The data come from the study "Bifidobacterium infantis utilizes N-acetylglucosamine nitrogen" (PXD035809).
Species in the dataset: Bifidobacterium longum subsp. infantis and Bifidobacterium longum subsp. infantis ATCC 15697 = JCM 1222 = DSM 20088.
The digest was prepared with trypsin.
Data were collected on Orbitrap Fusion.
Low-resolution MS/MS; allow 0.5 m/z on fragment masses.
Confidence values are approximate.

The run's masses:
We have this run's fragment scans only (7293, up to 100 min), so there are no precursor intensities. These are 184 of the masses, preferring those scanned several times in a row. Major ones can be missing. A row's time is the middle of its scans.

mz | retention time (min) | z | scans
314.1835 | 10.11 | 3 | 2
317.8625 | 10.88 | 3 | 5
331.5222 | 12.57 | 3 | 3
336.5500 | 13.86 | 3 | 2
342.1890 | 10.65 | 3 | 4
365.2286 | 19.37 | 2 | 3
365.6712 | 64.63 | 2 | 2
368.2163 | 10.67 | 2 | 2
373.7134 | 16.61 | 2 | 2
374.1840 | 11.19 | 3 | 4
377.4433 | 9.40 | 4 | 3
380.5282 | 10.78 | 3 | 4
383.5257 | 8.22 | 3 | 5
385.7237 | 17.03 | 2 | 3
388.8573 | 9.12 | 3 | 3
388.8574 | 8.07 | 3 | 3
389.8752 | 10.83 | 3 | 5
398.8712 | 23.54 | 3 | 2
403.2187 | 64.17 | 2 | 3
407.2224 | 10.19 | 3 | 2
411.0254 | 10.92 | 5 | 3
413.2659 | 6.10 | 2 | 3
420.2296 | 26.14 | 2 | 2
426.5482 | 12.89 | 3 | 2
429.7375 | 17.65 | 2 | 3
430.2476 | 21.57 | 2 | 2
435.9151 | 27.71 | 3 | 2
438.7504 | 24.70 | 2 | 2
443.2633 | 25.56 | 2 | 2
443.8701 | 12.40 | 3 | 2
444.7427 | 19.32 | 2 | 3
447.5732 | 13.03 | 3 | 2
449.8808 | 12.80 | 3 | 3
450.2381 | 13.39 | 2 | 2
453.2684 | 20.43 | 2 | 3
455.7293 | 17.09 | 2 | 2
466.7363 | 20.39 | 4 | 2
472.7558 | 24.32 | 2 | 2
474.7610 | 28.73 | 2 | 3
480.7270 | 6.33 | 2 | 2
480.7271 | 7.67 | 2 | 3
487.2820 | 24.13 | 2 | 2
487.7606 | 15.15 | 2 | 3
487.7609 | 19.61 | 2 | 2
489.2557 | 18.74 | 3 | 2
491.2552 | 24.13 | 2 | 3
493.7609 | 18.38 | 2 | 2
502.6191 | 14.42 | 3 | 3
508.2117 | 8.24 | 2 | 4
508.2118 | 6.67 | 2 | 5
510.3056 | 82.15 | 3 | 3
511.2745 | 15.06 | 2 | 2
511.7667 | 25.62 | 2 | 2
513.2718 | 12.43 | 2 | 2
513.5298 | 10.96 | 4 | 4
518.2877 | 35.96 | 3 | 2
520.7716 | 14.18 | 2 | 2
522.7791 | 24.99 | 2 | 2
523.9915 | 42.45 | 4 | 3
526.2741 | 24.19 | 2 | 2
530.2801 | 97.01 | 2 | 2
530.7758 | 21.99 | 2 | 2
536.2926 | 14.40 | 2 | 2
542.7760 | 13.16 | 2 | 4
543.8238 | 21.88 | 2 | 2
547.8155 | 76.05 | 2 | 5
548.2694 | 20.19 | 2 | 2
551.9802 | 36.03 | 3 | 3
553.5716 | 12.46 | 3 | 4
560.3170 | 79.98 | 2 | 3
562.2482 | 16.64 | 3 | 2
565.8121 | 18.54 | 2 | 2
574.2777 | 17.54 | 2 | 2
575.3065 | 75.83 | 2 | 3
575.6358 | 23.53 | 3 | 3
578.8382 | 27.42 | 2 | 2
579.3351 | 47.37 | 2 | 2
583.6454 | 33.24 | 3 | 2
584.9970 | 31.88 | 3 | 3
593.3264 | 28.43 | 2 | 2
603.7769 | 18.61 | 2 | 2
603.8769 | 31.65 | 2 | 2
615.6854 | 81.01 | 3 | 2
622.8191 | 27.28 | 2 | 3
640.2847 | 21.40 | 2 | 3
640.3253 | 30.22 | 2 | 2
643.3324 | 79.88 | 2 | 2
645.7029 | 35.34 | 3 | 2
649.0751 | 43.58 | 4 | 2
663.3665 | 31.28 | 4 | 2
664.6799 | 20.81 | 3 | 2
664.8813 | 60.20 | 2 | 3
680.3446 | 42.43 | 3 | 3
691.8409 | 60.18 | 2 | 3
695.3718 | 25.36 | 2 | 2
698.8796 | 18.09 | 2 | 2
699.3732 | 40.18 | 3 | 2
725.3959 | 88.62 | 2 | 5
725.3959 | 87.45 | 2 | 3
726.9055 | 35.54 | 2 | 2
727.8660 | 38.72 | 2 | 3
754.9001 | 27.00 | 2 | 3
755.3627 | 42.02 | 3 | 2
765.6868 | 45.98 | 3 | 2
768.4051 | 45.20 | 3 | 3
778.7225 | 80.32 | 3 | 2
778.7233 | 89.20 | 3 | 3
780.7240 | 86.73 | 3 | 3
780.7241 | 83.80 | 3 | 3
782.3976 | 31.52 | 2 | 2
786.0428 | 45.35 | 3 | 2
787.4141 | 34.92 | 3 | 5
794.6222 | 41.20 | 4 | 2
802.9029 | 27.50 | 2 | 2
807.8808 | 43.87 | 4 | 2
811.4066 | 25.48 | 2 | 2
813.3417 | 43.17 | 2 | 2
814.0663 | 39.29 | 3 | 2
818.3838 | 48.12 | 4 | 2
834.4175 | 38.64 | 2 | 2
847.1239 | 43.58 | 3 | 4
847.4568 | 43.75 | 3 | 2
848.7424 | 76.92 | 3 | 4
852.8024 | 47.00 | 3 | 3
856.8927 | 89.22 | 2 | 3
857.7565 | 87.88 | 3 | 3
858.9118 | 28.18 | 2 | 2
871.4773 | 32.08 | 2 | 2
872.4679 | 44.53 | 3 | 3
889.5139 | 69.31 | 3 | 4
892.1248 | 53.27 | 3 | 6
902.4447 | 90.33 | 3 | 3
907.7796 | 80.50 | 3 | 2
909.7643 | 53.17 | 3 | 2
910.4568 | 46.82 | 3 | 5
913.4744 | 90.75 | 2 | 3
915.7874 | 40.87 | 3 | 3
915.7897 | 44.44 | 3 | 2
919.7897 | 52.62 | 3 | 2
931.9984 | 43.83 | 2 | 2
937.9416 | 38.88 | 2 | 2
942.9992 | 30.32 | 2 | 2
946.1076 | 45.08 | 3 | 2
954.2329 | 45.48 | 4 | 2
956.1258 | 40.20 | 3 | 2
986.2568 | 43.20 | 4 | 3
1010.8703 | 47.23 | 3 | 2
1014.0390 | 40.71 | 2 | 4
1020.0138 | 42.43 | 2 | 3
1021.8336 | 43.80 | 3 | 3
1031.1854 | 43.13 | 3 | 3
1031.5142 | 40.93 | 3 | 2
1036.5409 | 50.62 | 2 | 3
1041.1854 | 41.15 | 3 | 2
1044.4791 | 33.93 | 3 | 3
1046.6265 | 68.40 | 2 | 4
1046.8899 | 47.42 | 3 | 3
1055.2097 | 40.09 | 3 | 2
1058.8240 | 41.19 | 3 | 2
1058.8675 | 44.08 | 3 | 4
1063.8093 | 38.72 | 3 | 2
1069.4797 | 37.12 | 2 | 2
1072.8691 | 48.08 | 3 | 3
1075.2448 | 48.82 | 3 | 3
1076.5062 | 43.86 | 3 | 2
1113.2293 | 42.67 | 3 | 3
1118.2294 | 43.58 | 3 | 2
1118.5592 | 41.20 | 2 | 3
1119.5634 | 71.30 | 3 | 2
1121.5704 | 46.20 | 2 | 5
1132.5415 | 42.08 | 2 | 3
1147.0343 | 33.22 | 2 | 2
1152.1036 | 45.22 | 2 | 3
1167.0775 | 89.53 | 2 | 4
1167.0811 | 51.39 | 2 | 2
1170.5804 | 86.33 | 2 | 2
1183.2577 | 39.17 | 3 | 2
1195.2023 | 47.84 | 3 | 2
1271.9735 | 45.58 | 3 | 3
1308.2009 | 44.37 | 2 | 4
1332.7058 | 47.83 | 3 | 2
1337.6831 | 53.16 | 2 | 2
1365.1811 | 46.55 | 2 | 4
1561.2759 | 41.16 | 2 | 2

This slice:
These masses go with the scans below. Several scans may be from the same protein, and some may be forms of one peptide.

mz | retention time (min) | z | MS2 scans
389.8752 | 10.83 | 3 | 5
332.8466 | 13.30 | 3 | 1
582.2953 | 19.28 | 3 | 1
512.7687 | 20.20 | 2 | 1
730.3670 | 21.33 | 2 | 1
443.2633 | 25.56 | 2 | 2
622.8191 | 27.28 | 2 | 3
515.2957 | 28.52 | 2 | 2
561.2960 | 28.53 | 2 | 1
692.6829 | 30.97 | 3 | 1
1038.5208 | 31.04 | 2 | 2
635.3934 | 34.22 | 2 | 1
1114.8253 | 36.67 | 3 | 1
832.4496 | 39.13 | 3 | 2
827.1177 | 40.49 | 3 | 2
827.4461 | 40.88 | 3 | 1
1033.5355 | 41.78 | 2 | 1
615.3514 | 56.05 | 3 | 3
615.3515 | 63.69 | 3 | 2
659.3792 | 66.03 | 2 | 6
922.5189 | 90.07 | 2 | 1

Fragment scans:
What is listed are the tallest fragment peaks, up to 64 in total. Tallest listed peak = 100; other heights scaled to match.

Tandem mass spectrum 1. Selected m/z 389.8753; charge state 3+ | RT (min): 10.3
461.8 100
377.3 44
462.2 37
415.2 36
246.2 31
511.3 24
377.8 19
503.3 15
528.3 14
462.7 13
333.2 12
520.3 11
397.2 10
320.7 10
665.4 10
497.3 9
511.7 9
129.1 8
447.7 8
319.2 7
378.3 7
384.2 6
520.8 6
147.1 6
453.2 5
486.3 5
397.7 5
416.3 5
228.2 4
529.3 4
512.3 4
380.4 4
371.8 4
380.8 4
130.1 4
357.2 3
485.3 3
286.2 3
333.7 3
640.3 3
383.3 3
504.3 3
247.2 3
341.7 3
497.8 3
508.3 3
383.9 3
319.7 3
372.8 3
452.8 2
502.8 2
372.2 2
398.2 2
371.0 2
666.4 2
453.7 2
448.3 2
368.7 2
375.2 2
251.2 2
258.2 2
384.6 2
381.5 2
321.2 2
Match: REEIHQEVK
Estimated confidence: 99%
Fragment ions:
147.1 y1
246.2 y2
375.2 y3
503.3 y4
640.3 y5
320.7 y5(2+)
377.3 y6(2+)
286.2 b2
415.2 b3
528.3 b4
665.4 b5
333.2 b5(2+)
461.8 b7(2+)
511.7 b8(2+)
228.2 y2-H2O
357.2 y3-H2O
497.3 y8-H2O(2+)
258.2 a2
129.1 y1-H2O or a1
397.2 b3-H2O or b6(2+)
416.3 b3 13C
504.3 y4 13C
529.3 b4 13C
666.4 b5 13C

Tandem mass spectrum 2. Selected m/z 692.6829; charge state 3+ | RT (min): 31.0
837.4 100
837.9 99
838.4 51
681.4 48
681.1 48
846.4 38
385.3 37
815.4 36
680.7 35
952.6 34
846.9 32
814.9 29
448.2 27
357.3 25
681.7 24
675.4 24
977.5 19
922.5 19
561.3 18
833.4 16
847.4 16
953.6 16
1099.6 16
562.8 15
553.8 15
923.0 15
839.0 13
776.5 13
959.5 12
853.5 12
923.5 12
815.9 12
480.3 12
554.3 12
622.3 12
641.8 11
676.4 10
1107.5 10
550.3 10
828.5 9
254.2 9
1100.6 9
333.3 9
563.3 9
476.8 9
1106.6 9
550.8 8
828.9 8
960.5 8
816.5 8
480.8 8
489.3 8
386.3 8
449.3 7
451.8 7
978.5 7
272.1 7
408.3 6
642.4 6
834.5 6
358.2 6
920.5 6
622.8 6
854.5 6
Match: LTGLPENQVFGSGTNLDSAR
Estimated confidence: 90%
Close rivals: LTGLPDNQIFGSGTNLDSAR 10%
Fragment ions for the first candidate:
333.3 y3
448.2 y4
561.3 y5
675.4 y6
776.5 y7
833.4 y8
920.5 y9
977.5 y10
489.3 y10(2+)
562.8 y11(2+)
846.4 y16(2+)
272.1 b3
385.3 b4
853.5 b8
952.6 b9
1099.6 b10
550.3 b10(2+)
622.3 b12(2+)
814.9 b16(2+)
959.5 y10-H2O
480.3 y10-H2O(2+)
1106.6 y11-H2O
1107.5 y11-NH3
553.8 y11-H2O(2+)
837.4 y16-H2O(2+)
922.5 y18-H2O(2+)
254.2 b3-H2O
641.8 b13-H2O(2+)
357.3 a4
386.3 b4 13C
449.3 y4 13C
834.5 y8 13C
854.5 b8 13C
953.6 b9 13C
978.5 y10 13C
1100.6 b10 13C

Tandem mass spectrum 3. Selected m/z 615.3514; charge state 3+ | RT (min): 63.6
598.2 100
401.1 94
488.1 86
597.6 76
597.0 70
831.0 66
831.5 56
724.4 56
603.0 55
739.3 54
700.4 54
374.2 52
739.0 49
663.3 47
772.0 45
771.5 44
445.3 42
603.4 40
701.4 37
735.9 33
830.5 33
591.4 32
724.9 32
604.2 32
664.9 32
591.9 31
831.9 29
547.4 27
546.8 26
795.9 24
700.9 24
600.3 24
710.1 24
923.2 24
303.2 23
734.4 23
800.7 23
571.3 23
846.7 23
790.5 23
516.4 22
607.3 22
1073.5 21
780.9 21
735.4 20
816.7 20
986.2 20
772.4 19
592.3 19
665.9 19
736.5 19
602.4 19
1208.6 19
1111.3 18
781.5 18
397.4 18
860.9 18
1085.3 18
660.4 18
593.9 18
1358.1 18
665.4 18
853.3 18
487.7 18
Match: LAVIGAGAVGSTLAFAAAQR
Estimated confidence: 99%
Fragment ions:
303.2 y2
374.2 y3
445.3 y4
516.4 y5
663.3 y6
734.4 y7
660.4 y14(2+)
724.4 y16(2+)
780.9 y17(2+)
830.5 y18(2+)
397.4 b4
591.4 b14(2+)
664.9 b15(2+)
700.4 b16(2+)
735.9 b17(2+)
771.5 b18(2+)
546.8 y11(2+) or b13-H2O(2+)

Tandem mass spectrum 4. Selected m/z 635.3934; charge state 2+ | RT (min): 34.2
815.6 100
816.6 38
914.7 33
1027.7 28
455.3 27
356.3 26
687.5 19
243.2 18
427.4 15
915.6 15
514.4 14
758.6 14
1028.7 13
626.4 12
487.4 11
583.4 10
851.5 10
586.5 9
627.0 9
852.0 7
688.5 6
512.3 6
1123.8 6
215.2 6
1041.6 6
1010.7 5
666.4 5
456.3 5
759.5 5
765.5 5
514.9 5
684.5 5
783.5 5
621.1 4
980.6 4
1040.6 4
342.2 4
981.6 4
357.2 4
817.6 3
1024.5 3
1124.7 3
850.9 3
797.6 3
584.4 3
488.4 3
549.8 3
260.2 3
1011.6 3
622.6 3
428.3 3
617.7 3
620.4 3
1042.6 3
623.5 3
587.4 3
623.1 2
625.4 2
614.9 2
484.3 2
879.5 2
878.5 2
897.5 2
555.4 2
Match: LELVGATVNILK
Estimated confidence: 99%
Fragment ions:
260.2 y2
487.4 y4
586.5 y5
687.5 y6
758.6 y7
815.6 y8
914.7 y9
1027.7 y10
514.4 y10(2+)
243.2 b2
356.3 b3
455.3 b4
512.3 b5
583.4 b6
684.5 b7
783.5 b8
897.5 b9
1123.8 b11
797.6 y8-H2O
666.4 b7-H2O
765.5 b8-H2O
879.5 b9-H2O
215.2 a2
427.4 a4
484.3 a5
555.4 a6
626.4 precursor-H2O(2+)
357.2 b3 13C
456.3 b4 13C
488.4 y4 13C
584.4 b6 13C
587.4 y5 13C
688.5 y6 13C
759.5 y7 13C
816.6 y8 13C
915.6 y9 13C
1028.7 y10 13C
1124.7 b11 13C

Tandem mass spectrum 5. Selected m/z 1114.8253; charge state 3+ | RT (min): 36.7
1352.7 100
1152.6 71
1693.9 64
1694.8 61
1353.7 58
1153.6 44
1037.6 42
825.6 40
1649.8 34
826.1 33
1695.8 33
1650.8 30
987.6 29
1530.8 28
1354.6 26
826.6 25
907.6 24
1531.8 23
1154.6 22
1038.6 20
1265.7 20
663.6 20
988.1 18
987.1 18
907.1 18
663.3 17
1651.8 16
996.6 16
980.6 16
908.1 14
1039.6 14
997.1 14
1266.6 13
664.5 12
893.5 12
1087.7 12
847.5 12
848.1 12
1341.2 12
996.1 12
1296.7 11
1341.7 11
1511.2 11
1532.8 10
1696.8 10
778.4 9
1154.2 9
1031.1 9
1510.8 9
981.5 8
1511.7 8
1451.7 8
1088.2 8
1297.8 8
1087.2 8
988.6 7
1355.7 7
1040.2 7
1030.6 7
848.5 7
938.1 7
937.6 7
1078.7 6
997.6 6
Match: VEAEVLDMQHGSSFYPTVSIDGSDDPEIC[+45.9877]R
Estimated confidence: 90%
Fragment ions:
663.3 y5
778.4 y6
893.5 y7
1037.6 y9
1152.6 y10
1265.7 y11
1352.7 y12
1451.7 y13
1649.8 y15
825.6 y15(2+)
907.1 y16(2+)
1296.7 b12
1530.8 b14
1693.9 b15
847.5 b15(2+)
996.1 b18(2+)
937.6 b17-H2O(2+)
987.1 b18-H2O(2+)
1030.6 b19-H2O(2+)
980.6 y17(2+) or y8
1038.6 y9 13C
1153.6 y10 13C
1266.6 y11 13C
1297.8 b12 13C
1353.7 y12 13C
1531.8 b14 13C
1650.8 y15 13C
1694.8 b15 13C

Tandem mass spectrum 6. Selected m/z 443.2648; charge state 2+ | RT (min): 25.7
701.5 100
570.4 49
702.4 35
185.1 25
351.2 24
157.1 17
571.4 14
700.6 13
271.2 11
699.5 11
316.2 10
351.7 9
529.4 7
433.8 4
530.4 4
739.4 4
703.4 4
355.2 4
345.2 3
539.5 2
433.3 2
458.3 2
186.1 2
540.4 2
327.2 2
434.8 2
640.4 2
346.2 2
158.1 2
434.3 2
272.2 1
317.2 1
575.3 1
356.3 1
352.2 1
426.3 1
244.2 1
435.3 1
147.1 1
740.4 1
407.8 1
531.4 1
Match: AIMPNLVK
Estimated confidence: 85%
Fragment ions:
570.4 y5
701.5 y6
351.2 y6(2+)
185.1 b2
316.2 b3
739.4 b7
157.1 a2
571.4 y5 13C
702.4 y6 13C
740.4 b7 13C

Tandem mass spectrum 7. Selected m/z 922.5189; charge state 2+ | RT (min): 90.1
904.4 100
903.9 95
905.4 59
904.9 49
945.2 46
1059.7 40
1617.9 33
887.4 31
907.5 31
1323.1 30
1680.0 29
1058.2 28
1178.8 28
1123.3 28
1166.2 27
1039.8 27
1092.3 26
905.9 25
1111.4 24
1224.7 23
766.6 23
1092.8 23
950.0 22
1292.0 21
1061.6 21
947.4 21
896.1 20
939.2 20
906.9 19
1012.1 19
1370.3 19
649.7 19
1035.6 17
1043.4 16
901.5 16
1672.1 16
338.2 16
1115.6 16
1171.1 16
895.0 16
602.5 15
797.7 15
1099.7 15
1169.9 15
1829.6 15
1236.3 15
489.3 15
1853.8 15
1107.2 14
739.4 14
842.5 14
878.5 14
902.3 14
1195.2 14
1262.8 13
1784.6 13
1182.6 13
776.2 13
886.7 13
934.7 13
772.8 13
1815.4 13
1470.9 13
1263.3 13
Match: LAVIGAGAVGSTLAFAAAQR
Estimated confidence: 90%
Fragment ions:
1035.6 y10
1262.8 y13
1470.9 b17
878.5 b11-H2O
1092.8 y11 or b13-H2O

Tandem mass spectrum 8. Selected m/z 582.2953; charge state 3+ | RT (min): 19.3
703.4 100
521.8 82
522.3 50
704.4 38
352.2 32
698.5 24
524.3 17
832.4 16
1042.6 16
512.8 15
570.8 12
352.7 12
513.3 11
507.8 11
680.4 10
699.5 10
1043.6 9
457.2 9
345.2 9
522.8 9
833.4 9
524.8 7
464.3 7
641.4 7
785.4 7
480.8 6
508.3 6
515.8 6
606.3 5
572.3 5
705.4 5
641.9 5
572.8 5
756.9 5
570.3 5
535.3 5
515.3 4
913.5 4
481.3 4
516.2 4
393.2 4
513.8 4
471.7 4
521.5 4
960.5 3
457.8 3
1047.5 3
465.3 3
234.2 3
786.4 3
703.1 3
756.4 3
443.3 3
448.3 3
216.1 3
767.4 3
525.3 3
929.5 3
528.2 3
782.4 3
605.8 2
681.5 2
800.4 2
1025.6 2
Match: ERELGISQEPAATESK
Estimated confidence: 99%
Fragment ions:
234.2 y2
464.3 y4
535.3 y5
606.3 y6
703.4 y7
352.2 y7(2+)
832.4 y8
960.5 y9
480.8 y9(2+)
1047.5 y10
524.3 y10(2+)
528.2 b4
698.5 b6
785.4 b7
393.2 b7(2+)
913.5 b8
457.2 b8(2+)
1042.6 b9
521.8 b9(2+)
570.8 b10(2+)
641.4 b12(2+)
756.4 b14(2+)
345.2 y3-H2O
680.4 b6-H2O
767.4 b7-H2O
512.8 b9-H2O(2+)
699.5 b6 13C
704.4 y7 13C
786.4 b7 13C
833.4 y8 13C
1043.6 b9 13C

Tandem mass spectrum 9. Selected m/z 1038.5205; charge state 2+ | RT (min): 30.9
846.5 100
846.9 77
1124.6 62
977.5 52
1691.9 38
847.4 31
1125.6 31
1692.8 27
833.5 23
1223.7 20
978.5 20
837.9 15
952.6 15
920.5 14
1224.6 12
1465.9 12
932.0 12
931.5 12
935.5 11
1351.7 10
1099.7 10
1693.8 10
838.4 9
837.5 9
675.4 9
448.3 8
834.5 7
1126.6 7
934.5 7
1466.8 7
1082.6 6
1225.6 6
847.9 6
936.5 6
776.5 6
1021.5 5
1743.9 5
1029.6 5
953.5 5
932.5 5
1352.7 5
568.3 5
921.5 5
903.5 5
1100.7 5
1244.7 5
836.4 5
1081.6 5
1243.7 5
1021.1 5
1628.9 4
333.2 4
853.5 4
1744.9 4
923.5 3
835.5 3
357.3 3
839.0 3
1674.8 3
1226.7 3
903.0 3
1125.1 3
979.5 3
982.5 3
The same neutral mass as scan 2, at another charge and at about the same time. The peaks in common include scan 2's y3, y4, y6, y7, y8, y9, y10 and y16(2+).
Match: LTGLPENQVFGSGTNLDSAR
Estimated confidence: 99%
Fragment ions:
333.2 y3
448.3 y4
675.4 y6
776.5 y7
833.5 y8
920.5 y9
977.5 y10
1124.6 y11
1223.7 y12
1351.7 y13
1465.9 y14
1691.9 y16
846.5 y16(2+)
903.0 y17(2+)
931.5 y18(2+)
853.5 b8
952.6 b9
1099.7 b10
1243.7 b12
1628.9 b16
1743.9 b17
903.5 y9-NH3
1674.8 y16-NH3
837.5 y16-H2O(2+)
836.4 b8-NH3
934.5 b9-H2O
935.5 b9-NH3
1081.6 b10-H2O
1082.6 b10-NH3
357.3 a4
1029.6 precursor-H2O(2+)
834.5 y8 13C
921.5 y9 13C
936.5 b9-NH3 13C
953.5 b9 13C
978.5 y10 13C
1100.7 b10 13C
1224.6 y12 13C
1352.7 y13 13C
1466.8 y14 13C
1692.8 y16 13C
1744.9 b17 13C

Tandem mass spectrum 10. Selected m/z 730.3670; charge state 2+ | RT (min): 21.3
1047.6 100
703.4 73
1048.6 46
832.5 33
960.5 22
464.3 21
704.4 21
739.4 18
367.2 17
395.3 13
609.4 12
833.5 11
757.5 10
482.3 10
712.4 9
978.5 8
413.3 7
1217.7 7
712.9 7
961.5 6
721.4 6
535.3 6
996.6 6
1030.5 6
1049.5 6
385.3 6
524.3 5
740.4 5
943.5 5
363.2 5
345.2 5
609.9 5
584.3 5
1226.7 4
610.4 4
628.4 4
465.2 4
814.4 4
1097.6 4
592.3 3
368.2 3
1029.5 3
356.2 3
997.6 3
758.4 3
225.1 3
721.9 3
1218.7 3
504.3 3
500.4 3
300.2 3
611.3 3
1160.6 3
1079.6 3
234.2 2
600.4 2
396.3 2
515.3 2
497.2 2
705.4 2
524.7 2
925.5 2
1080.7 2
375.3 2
Relative to scan 8, this peptide measures about 285.14 Da lighter. Recurring here: scan 8's y2, y4, y5, y7, y8, y9, y10 and y10(2+). Shifted by that mass: that scan's b6 to 413.3 (b4 here), b7 to 500.4 (b5 here), b8 to 628.4 (b6 here), b9 to 757.5 (b7 here).
Match: ELGISQEPAATESK
Estimated confidence: 99%
Fragment ions:
234.2 y2
363.2 y3
464.3 y4
535.3 y5
703.4 y7
832.5 y8
960.5 y9
1047.6 y10
524.3 y10(2+)
1160.6 y11
1217.7 y12
609.4 y12(2+)
300.2 b3
413.3 b4
500.4 b5
628.4 b6
757.5 b7
925.5 b9
996.6 b10
1097.6 b11
1226.7 b12
345.2 y3-H2O
814.4 y8-H2O
943.5 y9-NH3
1029.5 y10-H2O
1030.5 y10-NH3
225.1 b2-H2O
395.3 b4-H2O
482.3 b5-H2O
739.4 b7-H2O
978.5 b10-H2O
1079.6 b11-H2O
385.3 a4
600.4 a6
721.4 precursor-H2O(2+)
465.2 y4 13C
704.4 y7 13C
758.4 b7 13C
833.5 y8 13C
961.5 y9 13C
997.6 b10 13C
1048.6 y10 13C
1218.7 y12 13C

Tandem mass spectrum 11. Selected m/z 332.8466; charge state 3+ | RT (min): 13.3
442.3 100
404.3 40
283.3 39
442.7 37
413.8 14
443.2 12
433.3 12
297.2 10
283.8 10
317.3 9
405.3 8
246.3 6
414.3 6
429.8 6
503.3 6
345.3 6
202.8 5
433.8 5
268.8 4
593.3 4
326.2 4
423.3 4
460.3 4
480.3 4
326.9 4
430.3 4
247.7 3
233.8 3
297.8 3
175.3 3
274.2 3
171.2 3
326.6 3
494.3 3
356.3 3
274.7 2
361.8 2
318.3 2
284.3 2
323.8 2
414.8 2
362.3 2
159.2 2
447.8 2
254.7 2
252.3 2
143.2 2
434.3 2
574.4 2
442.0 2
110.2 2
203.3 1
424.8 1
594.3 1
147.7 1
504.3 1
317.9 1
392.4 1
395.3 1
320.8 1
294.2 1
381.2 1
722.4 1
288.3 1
Match: LGDHAVSAAR
Estimated confidence: 99%
Fragment ions:
175.3 y1
246.3 y2
317.3 y3
404.3 y4
503.3 y5
356.3 y7(2+)
413.8 y8(2+)
442.3 y9(2+)
171.2 b2
423.3 b4
494.3 b5
247.7 b5(2+)
593.3 b6
297.2 b6(2+)
433.3 y9-H2O(2+)
504.3 y5 13C
594.3 b6 13C

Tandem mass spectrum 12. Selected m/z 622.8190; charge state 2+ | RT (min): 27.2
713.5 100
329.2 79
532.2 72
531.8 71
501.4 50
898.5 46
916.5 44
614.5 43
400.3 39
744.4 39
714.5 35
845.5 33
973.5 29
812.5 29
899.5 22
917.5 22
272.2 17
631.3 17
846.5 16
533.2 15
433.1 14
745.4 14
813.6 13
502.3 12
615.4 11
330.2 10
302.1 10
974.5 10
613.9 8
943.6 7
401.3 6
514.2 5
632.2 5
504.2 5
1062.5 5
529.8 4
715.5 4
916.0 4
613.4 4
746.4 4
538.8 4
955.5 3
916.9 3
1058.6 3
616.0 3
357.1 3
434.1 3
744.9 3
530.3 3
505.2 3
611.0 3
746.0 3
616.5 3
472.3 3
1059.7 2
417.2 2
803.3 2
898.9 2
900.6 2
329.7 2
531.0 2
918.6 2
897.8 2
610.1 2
Match: DADMVVITAGPR
Estimated confidence: 99%
Fragment ions:
272.2 y2
329.2 y3
400.3 y4
501.4 y5
713.5 y7
812.5 y8
943.6 y9
472.3 y9(2+)
1058.6 y10
529.8 y10(2+)
302.1 b3
433.1 b4
532.2 b5
631.3 b6
744.4 b7
845.5 b8
916.5 b9
973.5 b10
514.2 b5-H2O
613.4 b6-H2O
898.5 b9-H2O
955.5 b10-H2O
504.2 a5
613.9 precursor-H2O(2+)
401.3 y4 13C
434.1 b4 13C
502.3 y5 13C
533.2 b5 13C
632.2 b6 13C
714.5 y7 13C
813.6 y8 13C
846.5 b8 13C
974.5 b10 13C
1059.7 y10 13C

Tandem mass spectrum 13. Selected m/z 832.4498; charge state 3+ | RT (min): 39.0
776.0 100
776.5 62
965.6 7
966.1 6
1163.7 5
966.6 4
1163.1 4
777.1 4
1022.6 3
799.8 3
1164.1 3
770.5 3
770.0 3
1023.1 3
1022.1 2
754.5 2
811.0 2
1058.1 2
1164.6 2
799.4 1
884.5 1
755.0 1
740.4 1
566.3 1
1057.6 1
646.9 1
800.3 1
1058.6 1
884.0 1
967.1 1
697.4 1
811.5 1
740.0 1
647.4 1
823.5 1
Match: VAPNAIYM[+15.9949]LITNPVDIATHVAQK
Estimated confidence: 90%
Fragment ions:
1022.1 y18(2+)
1163.1 y21(2+)
776.0 y21(3+)

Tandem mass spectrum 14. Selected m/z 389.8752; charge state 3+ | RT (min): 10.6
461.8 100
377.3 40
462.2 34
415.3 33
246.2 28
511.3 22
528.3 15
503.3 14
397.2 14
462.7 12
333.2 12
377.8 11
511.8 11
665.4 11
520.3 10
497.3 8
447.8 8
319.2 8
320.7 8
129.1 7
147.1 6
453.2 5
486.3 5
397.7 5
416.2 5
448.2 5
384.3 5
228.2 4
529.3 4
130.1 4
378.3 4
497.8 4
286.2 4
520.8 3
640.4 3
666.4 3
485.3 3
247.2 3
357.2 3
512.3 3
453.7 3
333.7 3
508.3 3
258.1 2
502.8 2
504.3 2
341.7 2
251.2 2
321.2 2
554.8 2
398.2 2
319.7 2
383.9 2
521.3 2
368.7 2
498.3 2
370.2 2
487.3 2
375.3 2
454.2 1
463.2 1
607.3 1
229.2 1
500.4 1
The same precursor as scan 1 and at about the same time. The peaks in common include that scan's b5(2+), b7(2+), y1, y2, y4, y5, y5(2+) and y6(2+).
Match: REEIHQEVK
Estimated confidence: 99%
Fragment ions:
147.1 y1
246.2 y2
503.3 y4
640.4 y5
320.7 y5(2+)
377.3 y6(2+)
286.2 b2
415.3 b3
528.3 b4
665.4 b5
333.2 b5(2+)
461.8 b7(2+)
228.2 y2-H2O
357.2 y3-H2O
497.3 y8-H2O(2+)
397.2 b6(2+) or b3-H2O
511.3 b8(2+) or b4-NH3
416.2 b3 13C
504.3 y4 13C
529.3 b4 13C
666.4 b5 13C

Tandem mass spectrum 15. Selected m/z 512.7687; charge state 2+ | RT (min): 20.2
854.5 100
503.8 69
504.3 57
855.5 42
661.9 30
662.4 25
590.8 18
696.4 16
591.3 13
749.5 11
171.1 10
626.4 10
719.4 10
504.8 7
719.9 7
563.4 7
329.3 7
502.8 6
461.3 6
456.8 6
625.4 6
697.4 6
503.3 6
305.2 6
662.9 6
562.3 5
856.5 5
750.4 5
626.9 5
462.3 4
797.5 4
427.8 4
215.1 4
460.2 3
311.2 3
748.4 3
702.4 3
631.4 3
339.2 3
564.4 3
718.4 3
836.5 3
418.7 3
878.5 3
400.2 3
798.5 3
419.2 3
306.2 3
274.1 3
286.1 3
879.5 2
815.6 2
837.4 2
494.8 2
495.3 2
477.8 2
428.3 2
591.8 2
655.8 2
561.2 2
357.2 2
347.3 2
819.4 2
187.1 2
Match: AVGTADYSIK
Estimated confidence: 98%
Fragment ions:
347.3 y3
625.4 y5
696.4 y6
797.5 y7
854.5 y8
171.1 b2
400.2 b5
878.5 b9
836.5 y8-H2O
311.2 b4-H2O
503.8 precursor-H2O(2+)
697.4 y6 13C
798.5 y7 13C
855.5 y8 13C

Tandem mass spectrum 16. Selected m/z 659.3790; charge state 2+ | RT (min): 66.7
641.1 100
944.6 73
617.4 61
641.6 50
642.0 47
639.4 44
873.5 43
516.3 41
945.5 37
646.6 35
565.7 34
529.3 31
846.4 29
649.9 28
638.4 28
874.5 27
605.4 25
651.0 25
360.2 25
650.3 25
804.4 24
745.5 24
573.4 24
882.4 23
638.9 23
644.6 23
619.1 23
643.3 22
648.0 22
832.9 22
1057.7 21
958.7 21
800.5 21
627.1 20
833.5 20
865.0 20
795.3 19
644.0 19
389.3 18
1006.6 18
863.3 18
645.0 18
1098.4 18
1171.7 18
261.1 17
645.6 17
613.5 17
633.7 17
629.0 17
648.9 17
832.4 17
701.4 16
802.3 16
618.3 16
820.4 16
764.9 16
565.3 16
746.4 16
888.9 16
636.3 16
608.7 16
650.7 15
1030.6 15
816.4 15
Match: FLIAQQTGVNVK
Estimated confidence: 99%
Fragment ions:
360.2 y3
516.3 y5
617.4 y6
745.5 y7
873.5 y8
944.6 y9
1057.7 y10
529.3 y10(2+)
261.1 b2
573.4 b5
701.4 b6
958.7 b9
1171.7 b11
650.3 precursor-H2O(2+)
618.3 y6 13C
874.5 y8 13C
945.5 y9 13C

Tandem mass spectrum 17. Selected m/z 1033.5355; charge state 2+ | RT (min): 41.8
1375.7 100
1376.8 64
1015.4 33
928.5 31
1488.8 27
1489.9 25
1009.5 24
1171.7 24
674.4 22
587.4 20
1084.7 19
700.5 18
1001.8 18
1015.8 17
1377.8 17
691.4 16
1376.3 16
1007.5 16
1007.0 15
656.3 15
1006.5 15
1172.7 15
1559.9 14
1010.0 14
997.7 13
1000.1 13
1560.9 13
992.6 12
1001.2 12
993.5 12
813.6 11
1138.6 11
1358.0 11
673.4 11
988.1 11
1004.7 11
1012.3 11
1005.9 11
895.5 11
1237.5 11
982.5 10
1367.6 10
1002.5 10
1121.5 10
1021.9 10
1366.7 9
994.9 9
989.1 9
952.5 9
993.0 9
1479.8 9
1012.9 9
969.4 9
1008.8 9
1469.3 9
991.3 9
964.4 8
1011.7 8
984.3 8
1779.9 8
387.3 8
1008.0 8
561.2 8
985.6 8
Match: GATNYAIGM[+15.9949]SGVDIIEAVLR
Estimated confidence: 99%
Fragment ions:
387.3 y3
587.4 y5
700.5 y6
813.6 y7
928.5 y8
1084.7 y10
1171.7 y11
1375.7 y13
1488.8 y14
1559.9 y15
969.4 y18(2+)
691.4 b7
895.5 b9
982.5 b10
1138.6 b12
1366.7 b14
1479.8 b15
561.2 b6-NH3
673.4 b7-H2O
674.4 b7-NH3
964.4 b10-H2O
1121.5 b12-NH3
1172.7 y11 13C
1489.9 y14 13C
1560.9 y15 13C

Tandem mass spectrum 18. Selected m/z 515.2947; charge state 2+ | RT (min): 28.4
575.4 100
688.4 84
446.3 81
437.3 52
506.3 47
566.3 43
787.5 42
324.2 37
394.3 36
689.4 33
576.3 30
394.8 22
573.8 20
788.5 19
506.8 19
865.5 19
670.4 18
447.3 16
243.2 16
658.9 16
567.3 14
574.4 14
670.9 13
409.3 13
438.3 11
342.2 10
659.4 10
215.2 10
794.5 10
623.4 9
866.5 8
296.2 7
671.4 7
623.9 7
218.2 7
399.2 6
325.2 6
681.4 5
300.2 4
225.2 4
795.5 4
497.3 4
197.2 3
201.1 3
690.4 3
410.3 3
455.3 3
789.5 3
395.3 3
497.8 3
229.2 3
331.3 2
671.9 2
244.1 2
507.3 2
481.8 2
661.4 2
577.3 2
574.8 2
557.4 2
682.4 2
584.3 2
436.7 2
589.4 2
Match: EIVLEDIAK
Estimated confidence: 99%
Fragment ions:
218.2 y2
331.3 y3
446.3 y4
575.4 y5
688.4 y6
787.5 y7
394.3 y7(2+)
243.2 b2
342.2 b3
455.3 b4
201.1 y2-NH3
557.4 y5-H2O
670.4 y6-H2O
225.2 b2-H2O
324.2 b3-H2O
437.3 b4-H2O
566.3 b5-H2O
681.4 b6-H2O
794.5 b7-H2O
865.5 b8-H2O
215.2 a2
506.3 precursor-H2O(2+)
438.3 b4-H2O 13C
447.3 y4 13C
567.3 b5-H2O 13C
576.3 y5 13C
689.4 y6 13C
788.5 y7 13C
795.5 b7-H2O 13C
866.5 b8-H2O 13C

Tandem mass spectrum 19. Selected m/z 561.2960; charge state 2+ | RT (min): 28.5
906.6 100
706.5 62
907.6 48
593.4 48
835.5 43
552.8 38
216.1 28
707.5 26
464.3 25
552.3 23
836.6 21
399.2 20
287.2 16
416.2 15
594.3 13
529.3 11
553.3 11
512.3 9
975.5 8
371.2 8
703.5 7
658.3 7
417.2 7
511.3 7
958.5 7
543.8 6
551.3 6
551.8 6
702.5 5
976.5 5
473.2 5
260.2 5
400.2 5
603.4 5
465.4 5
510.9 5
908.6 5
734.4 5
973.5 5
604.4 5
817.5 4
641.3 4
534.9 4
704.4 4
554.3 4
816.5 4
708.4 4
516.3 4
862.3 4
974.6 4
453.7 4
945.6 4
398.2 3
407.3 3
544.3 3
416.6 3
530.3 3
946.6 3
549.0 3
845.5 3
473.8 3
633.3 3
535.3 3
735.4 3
Match: TNAEIEGFLK
Estimated confidence: 99%
Fragment ions:
260.2 y2
407.3 y3
464.3 y4
593.4 y5
706.5 y6
835.5 y7
906.6 y8
216.1 b2
287.2 b3
416.2 b4
529.3 b5
658.3 b6
975.5 b9
817.5 y7-H2O
398.2 b4-H2O
399.2 b4-NH3
511.3 b5-H2O
512.3 b5-NH3
641.3 b6-NH3
845.5 b8-NH3
958.5 b9-NH3
552.3 precursor-H2O(2+)
400.2 b4-NH3 13C
465.4 y4 13C
530.3 b5 13C
594.3 y5 13C
707.5 y6 13C
836.6 y7 13C
907.6 y8 13C
976.5 b9 13C

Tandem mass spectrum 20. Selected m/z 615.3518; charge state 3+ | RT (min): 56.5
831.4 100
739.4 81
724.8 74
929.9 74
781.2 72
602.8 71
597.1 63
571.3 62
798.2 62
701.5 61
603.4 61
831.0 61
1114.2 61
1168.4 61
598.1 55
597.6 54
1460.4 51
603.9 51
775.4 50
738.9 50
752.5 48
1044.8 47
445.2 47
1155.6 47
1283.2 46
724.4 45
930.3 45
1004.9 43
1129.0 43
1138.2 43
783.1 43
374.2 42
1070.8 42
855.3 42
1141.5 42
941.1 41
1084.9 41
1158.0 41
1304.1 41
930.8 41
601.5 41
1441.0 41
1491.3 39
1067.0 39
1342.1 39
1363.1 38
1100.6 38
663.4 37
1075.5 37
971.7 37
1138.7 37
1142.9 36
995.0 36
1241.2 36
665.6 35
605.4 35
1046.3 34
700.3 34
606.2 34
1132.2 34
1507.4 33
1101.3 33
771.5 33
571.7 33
The same precursor as scan 3, but 7 min earlier. Recurring here: that scan's b16(2+), b18(2+), y3, y4, y6, y16(2+) and y17(2+).
Match: LAVIGAGAVGSTLAFAAAQR
Estimated confidence: 90%
Fragment ions:
374.2 y3
445.2 y4
663.4 y6
724.8 y16(2+)
781.2 y17(2+)
752.5 b9
700.3 b16(2+)
771.5 b18(2+)

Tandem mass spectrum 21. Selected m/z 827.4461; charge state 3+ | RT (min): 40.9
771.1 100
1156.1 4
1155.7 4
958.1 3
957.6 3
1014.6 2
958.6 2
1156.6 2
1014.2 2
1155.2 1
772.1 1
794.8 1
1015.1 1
Match: VAPN[+0.9840]AIYMLITNPVDIATHVAQK
Estimated confidence: 20%
Close rivals: VAPNAIYMLITN[+0.9840]PVDIATHVAQK 20%; VAPNAIYMLITNPVDIATHVAQ[+0.9840]K 5%
Fragment ions for the first candidate:
1156.1 y21(2+)
771.1 y21(3+)

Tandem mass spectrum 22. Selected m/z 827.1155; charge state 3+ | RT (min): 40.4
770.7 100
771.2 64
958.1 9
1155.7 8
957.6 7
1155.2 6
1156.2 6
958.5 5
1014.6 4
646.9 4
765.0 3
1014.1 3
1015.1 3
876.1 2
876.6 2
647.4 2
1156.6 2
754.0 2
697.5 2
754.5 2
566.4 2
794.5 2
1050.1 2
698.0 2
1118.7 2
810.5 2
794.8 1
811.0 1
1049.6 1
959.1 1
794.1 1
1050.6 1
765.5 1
Against scan 13, this peptide measures about 16.00 Da lighter. Moved by the same mass, divided by the ion's charge: scan 13's y18(2+) to 1014.1, y21(2+) to 1155.2, y21(3+) to 770.7.
Match: VAPNAIYMLITNPVDIATHVAQK
Estimated confidence: 90%
Fragment ions:
646.9 y12(2+)
876.1 y16(2+)
957.6 y17(2+)
1014.1 y18(2+)
1155.2 y21(2+)
770.7 y21(3+)

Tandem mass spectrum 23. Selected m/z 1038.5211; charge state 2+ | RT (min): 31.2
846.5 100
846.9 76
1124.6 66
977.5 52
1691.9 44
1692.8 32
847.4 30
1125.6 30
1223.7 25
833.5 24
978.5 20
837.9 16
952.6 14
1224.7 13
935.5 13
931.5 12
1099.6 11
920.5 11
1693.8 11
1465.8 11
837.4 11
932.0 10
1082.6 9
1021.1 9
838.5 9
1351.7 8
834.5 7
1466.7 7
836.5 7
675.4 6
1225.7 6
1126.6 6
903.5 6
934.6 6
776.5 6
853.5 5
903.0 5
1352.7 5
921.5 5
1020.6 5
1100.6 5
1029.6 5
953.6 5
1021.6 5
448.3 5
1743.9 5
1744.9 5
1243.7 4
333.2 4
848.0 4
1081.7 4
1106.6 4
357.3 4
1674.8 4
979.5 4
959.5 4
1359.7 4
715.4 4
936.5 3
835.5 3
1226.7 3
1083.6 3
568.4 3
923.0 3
Same neutral mass as scan 2, in a different charge state and at about the same time. The peaks in common include scan 2's y3, y4, y6, y7, y8, y9, y10 and y16(2+).
Match: LTGLPENQVFGSGTNLDSAR
Estimated confidence: 99%
Fragment ions:
333.2 y3
448.3 y4
675.4 y6
776.5 y7
833.5 y8
920.5 y9
977.5 y10
1124.6 y11
1223.7 y12
1351.7 y13
1465.8 y14
1691.9 y16
846.5 y16(2+)
903.0 y17(2+)
931.5 y18(2+)
853.5 b8
952.6 b9
1099.6 b10
1243.7 b12
1743.9 b17
903.5 y9-NH3
959.5 y10-H2O
1106.6 y11-H2O
1674.8 y16-NH3
837.4 y16-H2O(2+)
836.5 b8-NH3
934.6 b9-H2O
935.5 b9-NH3
1081.7 b10-H2O
1082.6 b10-NH3
357.3 a4
1029.6 precursor-H2O(2+)
834.5 y8 13C
921.5 y9 13C
936.5 b9-NH3 13C
953.6 b9 13C
978.5 y10 13C
1083.6 b10-NH3 13C
1100.6 b10 13C
1125.6 y11 13C
1224.7 y12 13C
1352.7 y13 13C
1466.7 y14 13C
1692.8 y16 13C
1744.9 b17 13C

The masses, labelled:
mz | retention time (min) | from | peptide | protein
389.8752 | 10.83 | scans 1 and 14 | REEIHQEVK | ldh2
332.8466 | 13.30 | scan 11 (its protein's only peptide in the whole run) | LGDHAVSAAR | Phosphate-specific transport system accessory protein PhoU (B7GUR6) (rests on one peptide)
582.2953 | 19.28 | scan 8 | ERELGISQEPAATESK | rpmC
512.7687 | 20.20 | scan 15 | AVGTADYSIK | rpmC
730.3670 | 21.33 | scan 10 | ELGISQEPAATESK | rpmC
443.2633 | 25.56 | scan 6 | AIMPNLVK | ldh2
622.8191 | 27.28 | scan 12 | DADMVVITAGPR | ldh2
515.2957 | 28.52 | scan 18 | EIVLEDIAK | ldh2
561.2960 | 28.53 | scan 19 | TNAEIEGFLK | rpmC
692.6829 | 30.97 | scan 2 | LTGLPENQVFGSGTNLDSAR | a variant or close relative of ldh2
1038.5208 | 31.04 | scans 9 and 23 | LTGLPENQVFGSGTNLDSAR | a variant or close relative of ldh2
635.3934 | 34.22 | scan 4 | LELVGATVNILK | ldh2
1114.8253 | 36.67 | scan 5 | VEAEVLDMQHGSSFYPTVSIDGSDDPEIC[+45.9877]R | ldh2
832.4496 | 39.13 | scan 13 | VAPNAIYM[+15.9949]LITNPVDIATHVAQK | ldh2
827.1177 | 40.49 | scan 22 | VAPNAIYMLITNPVDIATHVAQK | ldh2
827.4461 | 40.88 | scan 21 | VAPN[+0.9840]AIYMLITNPVDIATHVAQK (only a guess) | ldh2, if the peptide is right
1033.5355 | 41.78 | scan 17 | GATNYAIGM[+15.9949]SGVDIIEAVLR | a variant or close relative of ldh2
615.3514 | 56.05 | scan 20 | LAVIGAGAVGSTLAFAAAQR | ldh2
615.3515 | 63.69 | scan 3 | LAVIGAGAVGSTLAFAAAQR | ldh2
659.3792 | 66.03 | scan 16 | FLIAQQTGVNVK | ldh2
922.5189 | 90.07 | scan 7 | LAVIGAGAVGSTLAFAAAQR | ldh2

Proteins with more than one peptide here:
- Scans 1, 2, 3, 4, 5, 6, 7, 9, 12, 13, 14, 16, 17, 18, 20, 22 and 23: 11 peptides of L-lactate dehydrogenase 2 (ldh2, P0CW93) or of its close relatives. Scan 21 may belong here too.
- Scans 8, 10, 15 and 19: 4 peptides of Large ribosomal subunit protein uL29 (rpmC, B7GND2). These scans cover residues 2-11, 17-26 and 66-81 of its 83 residues.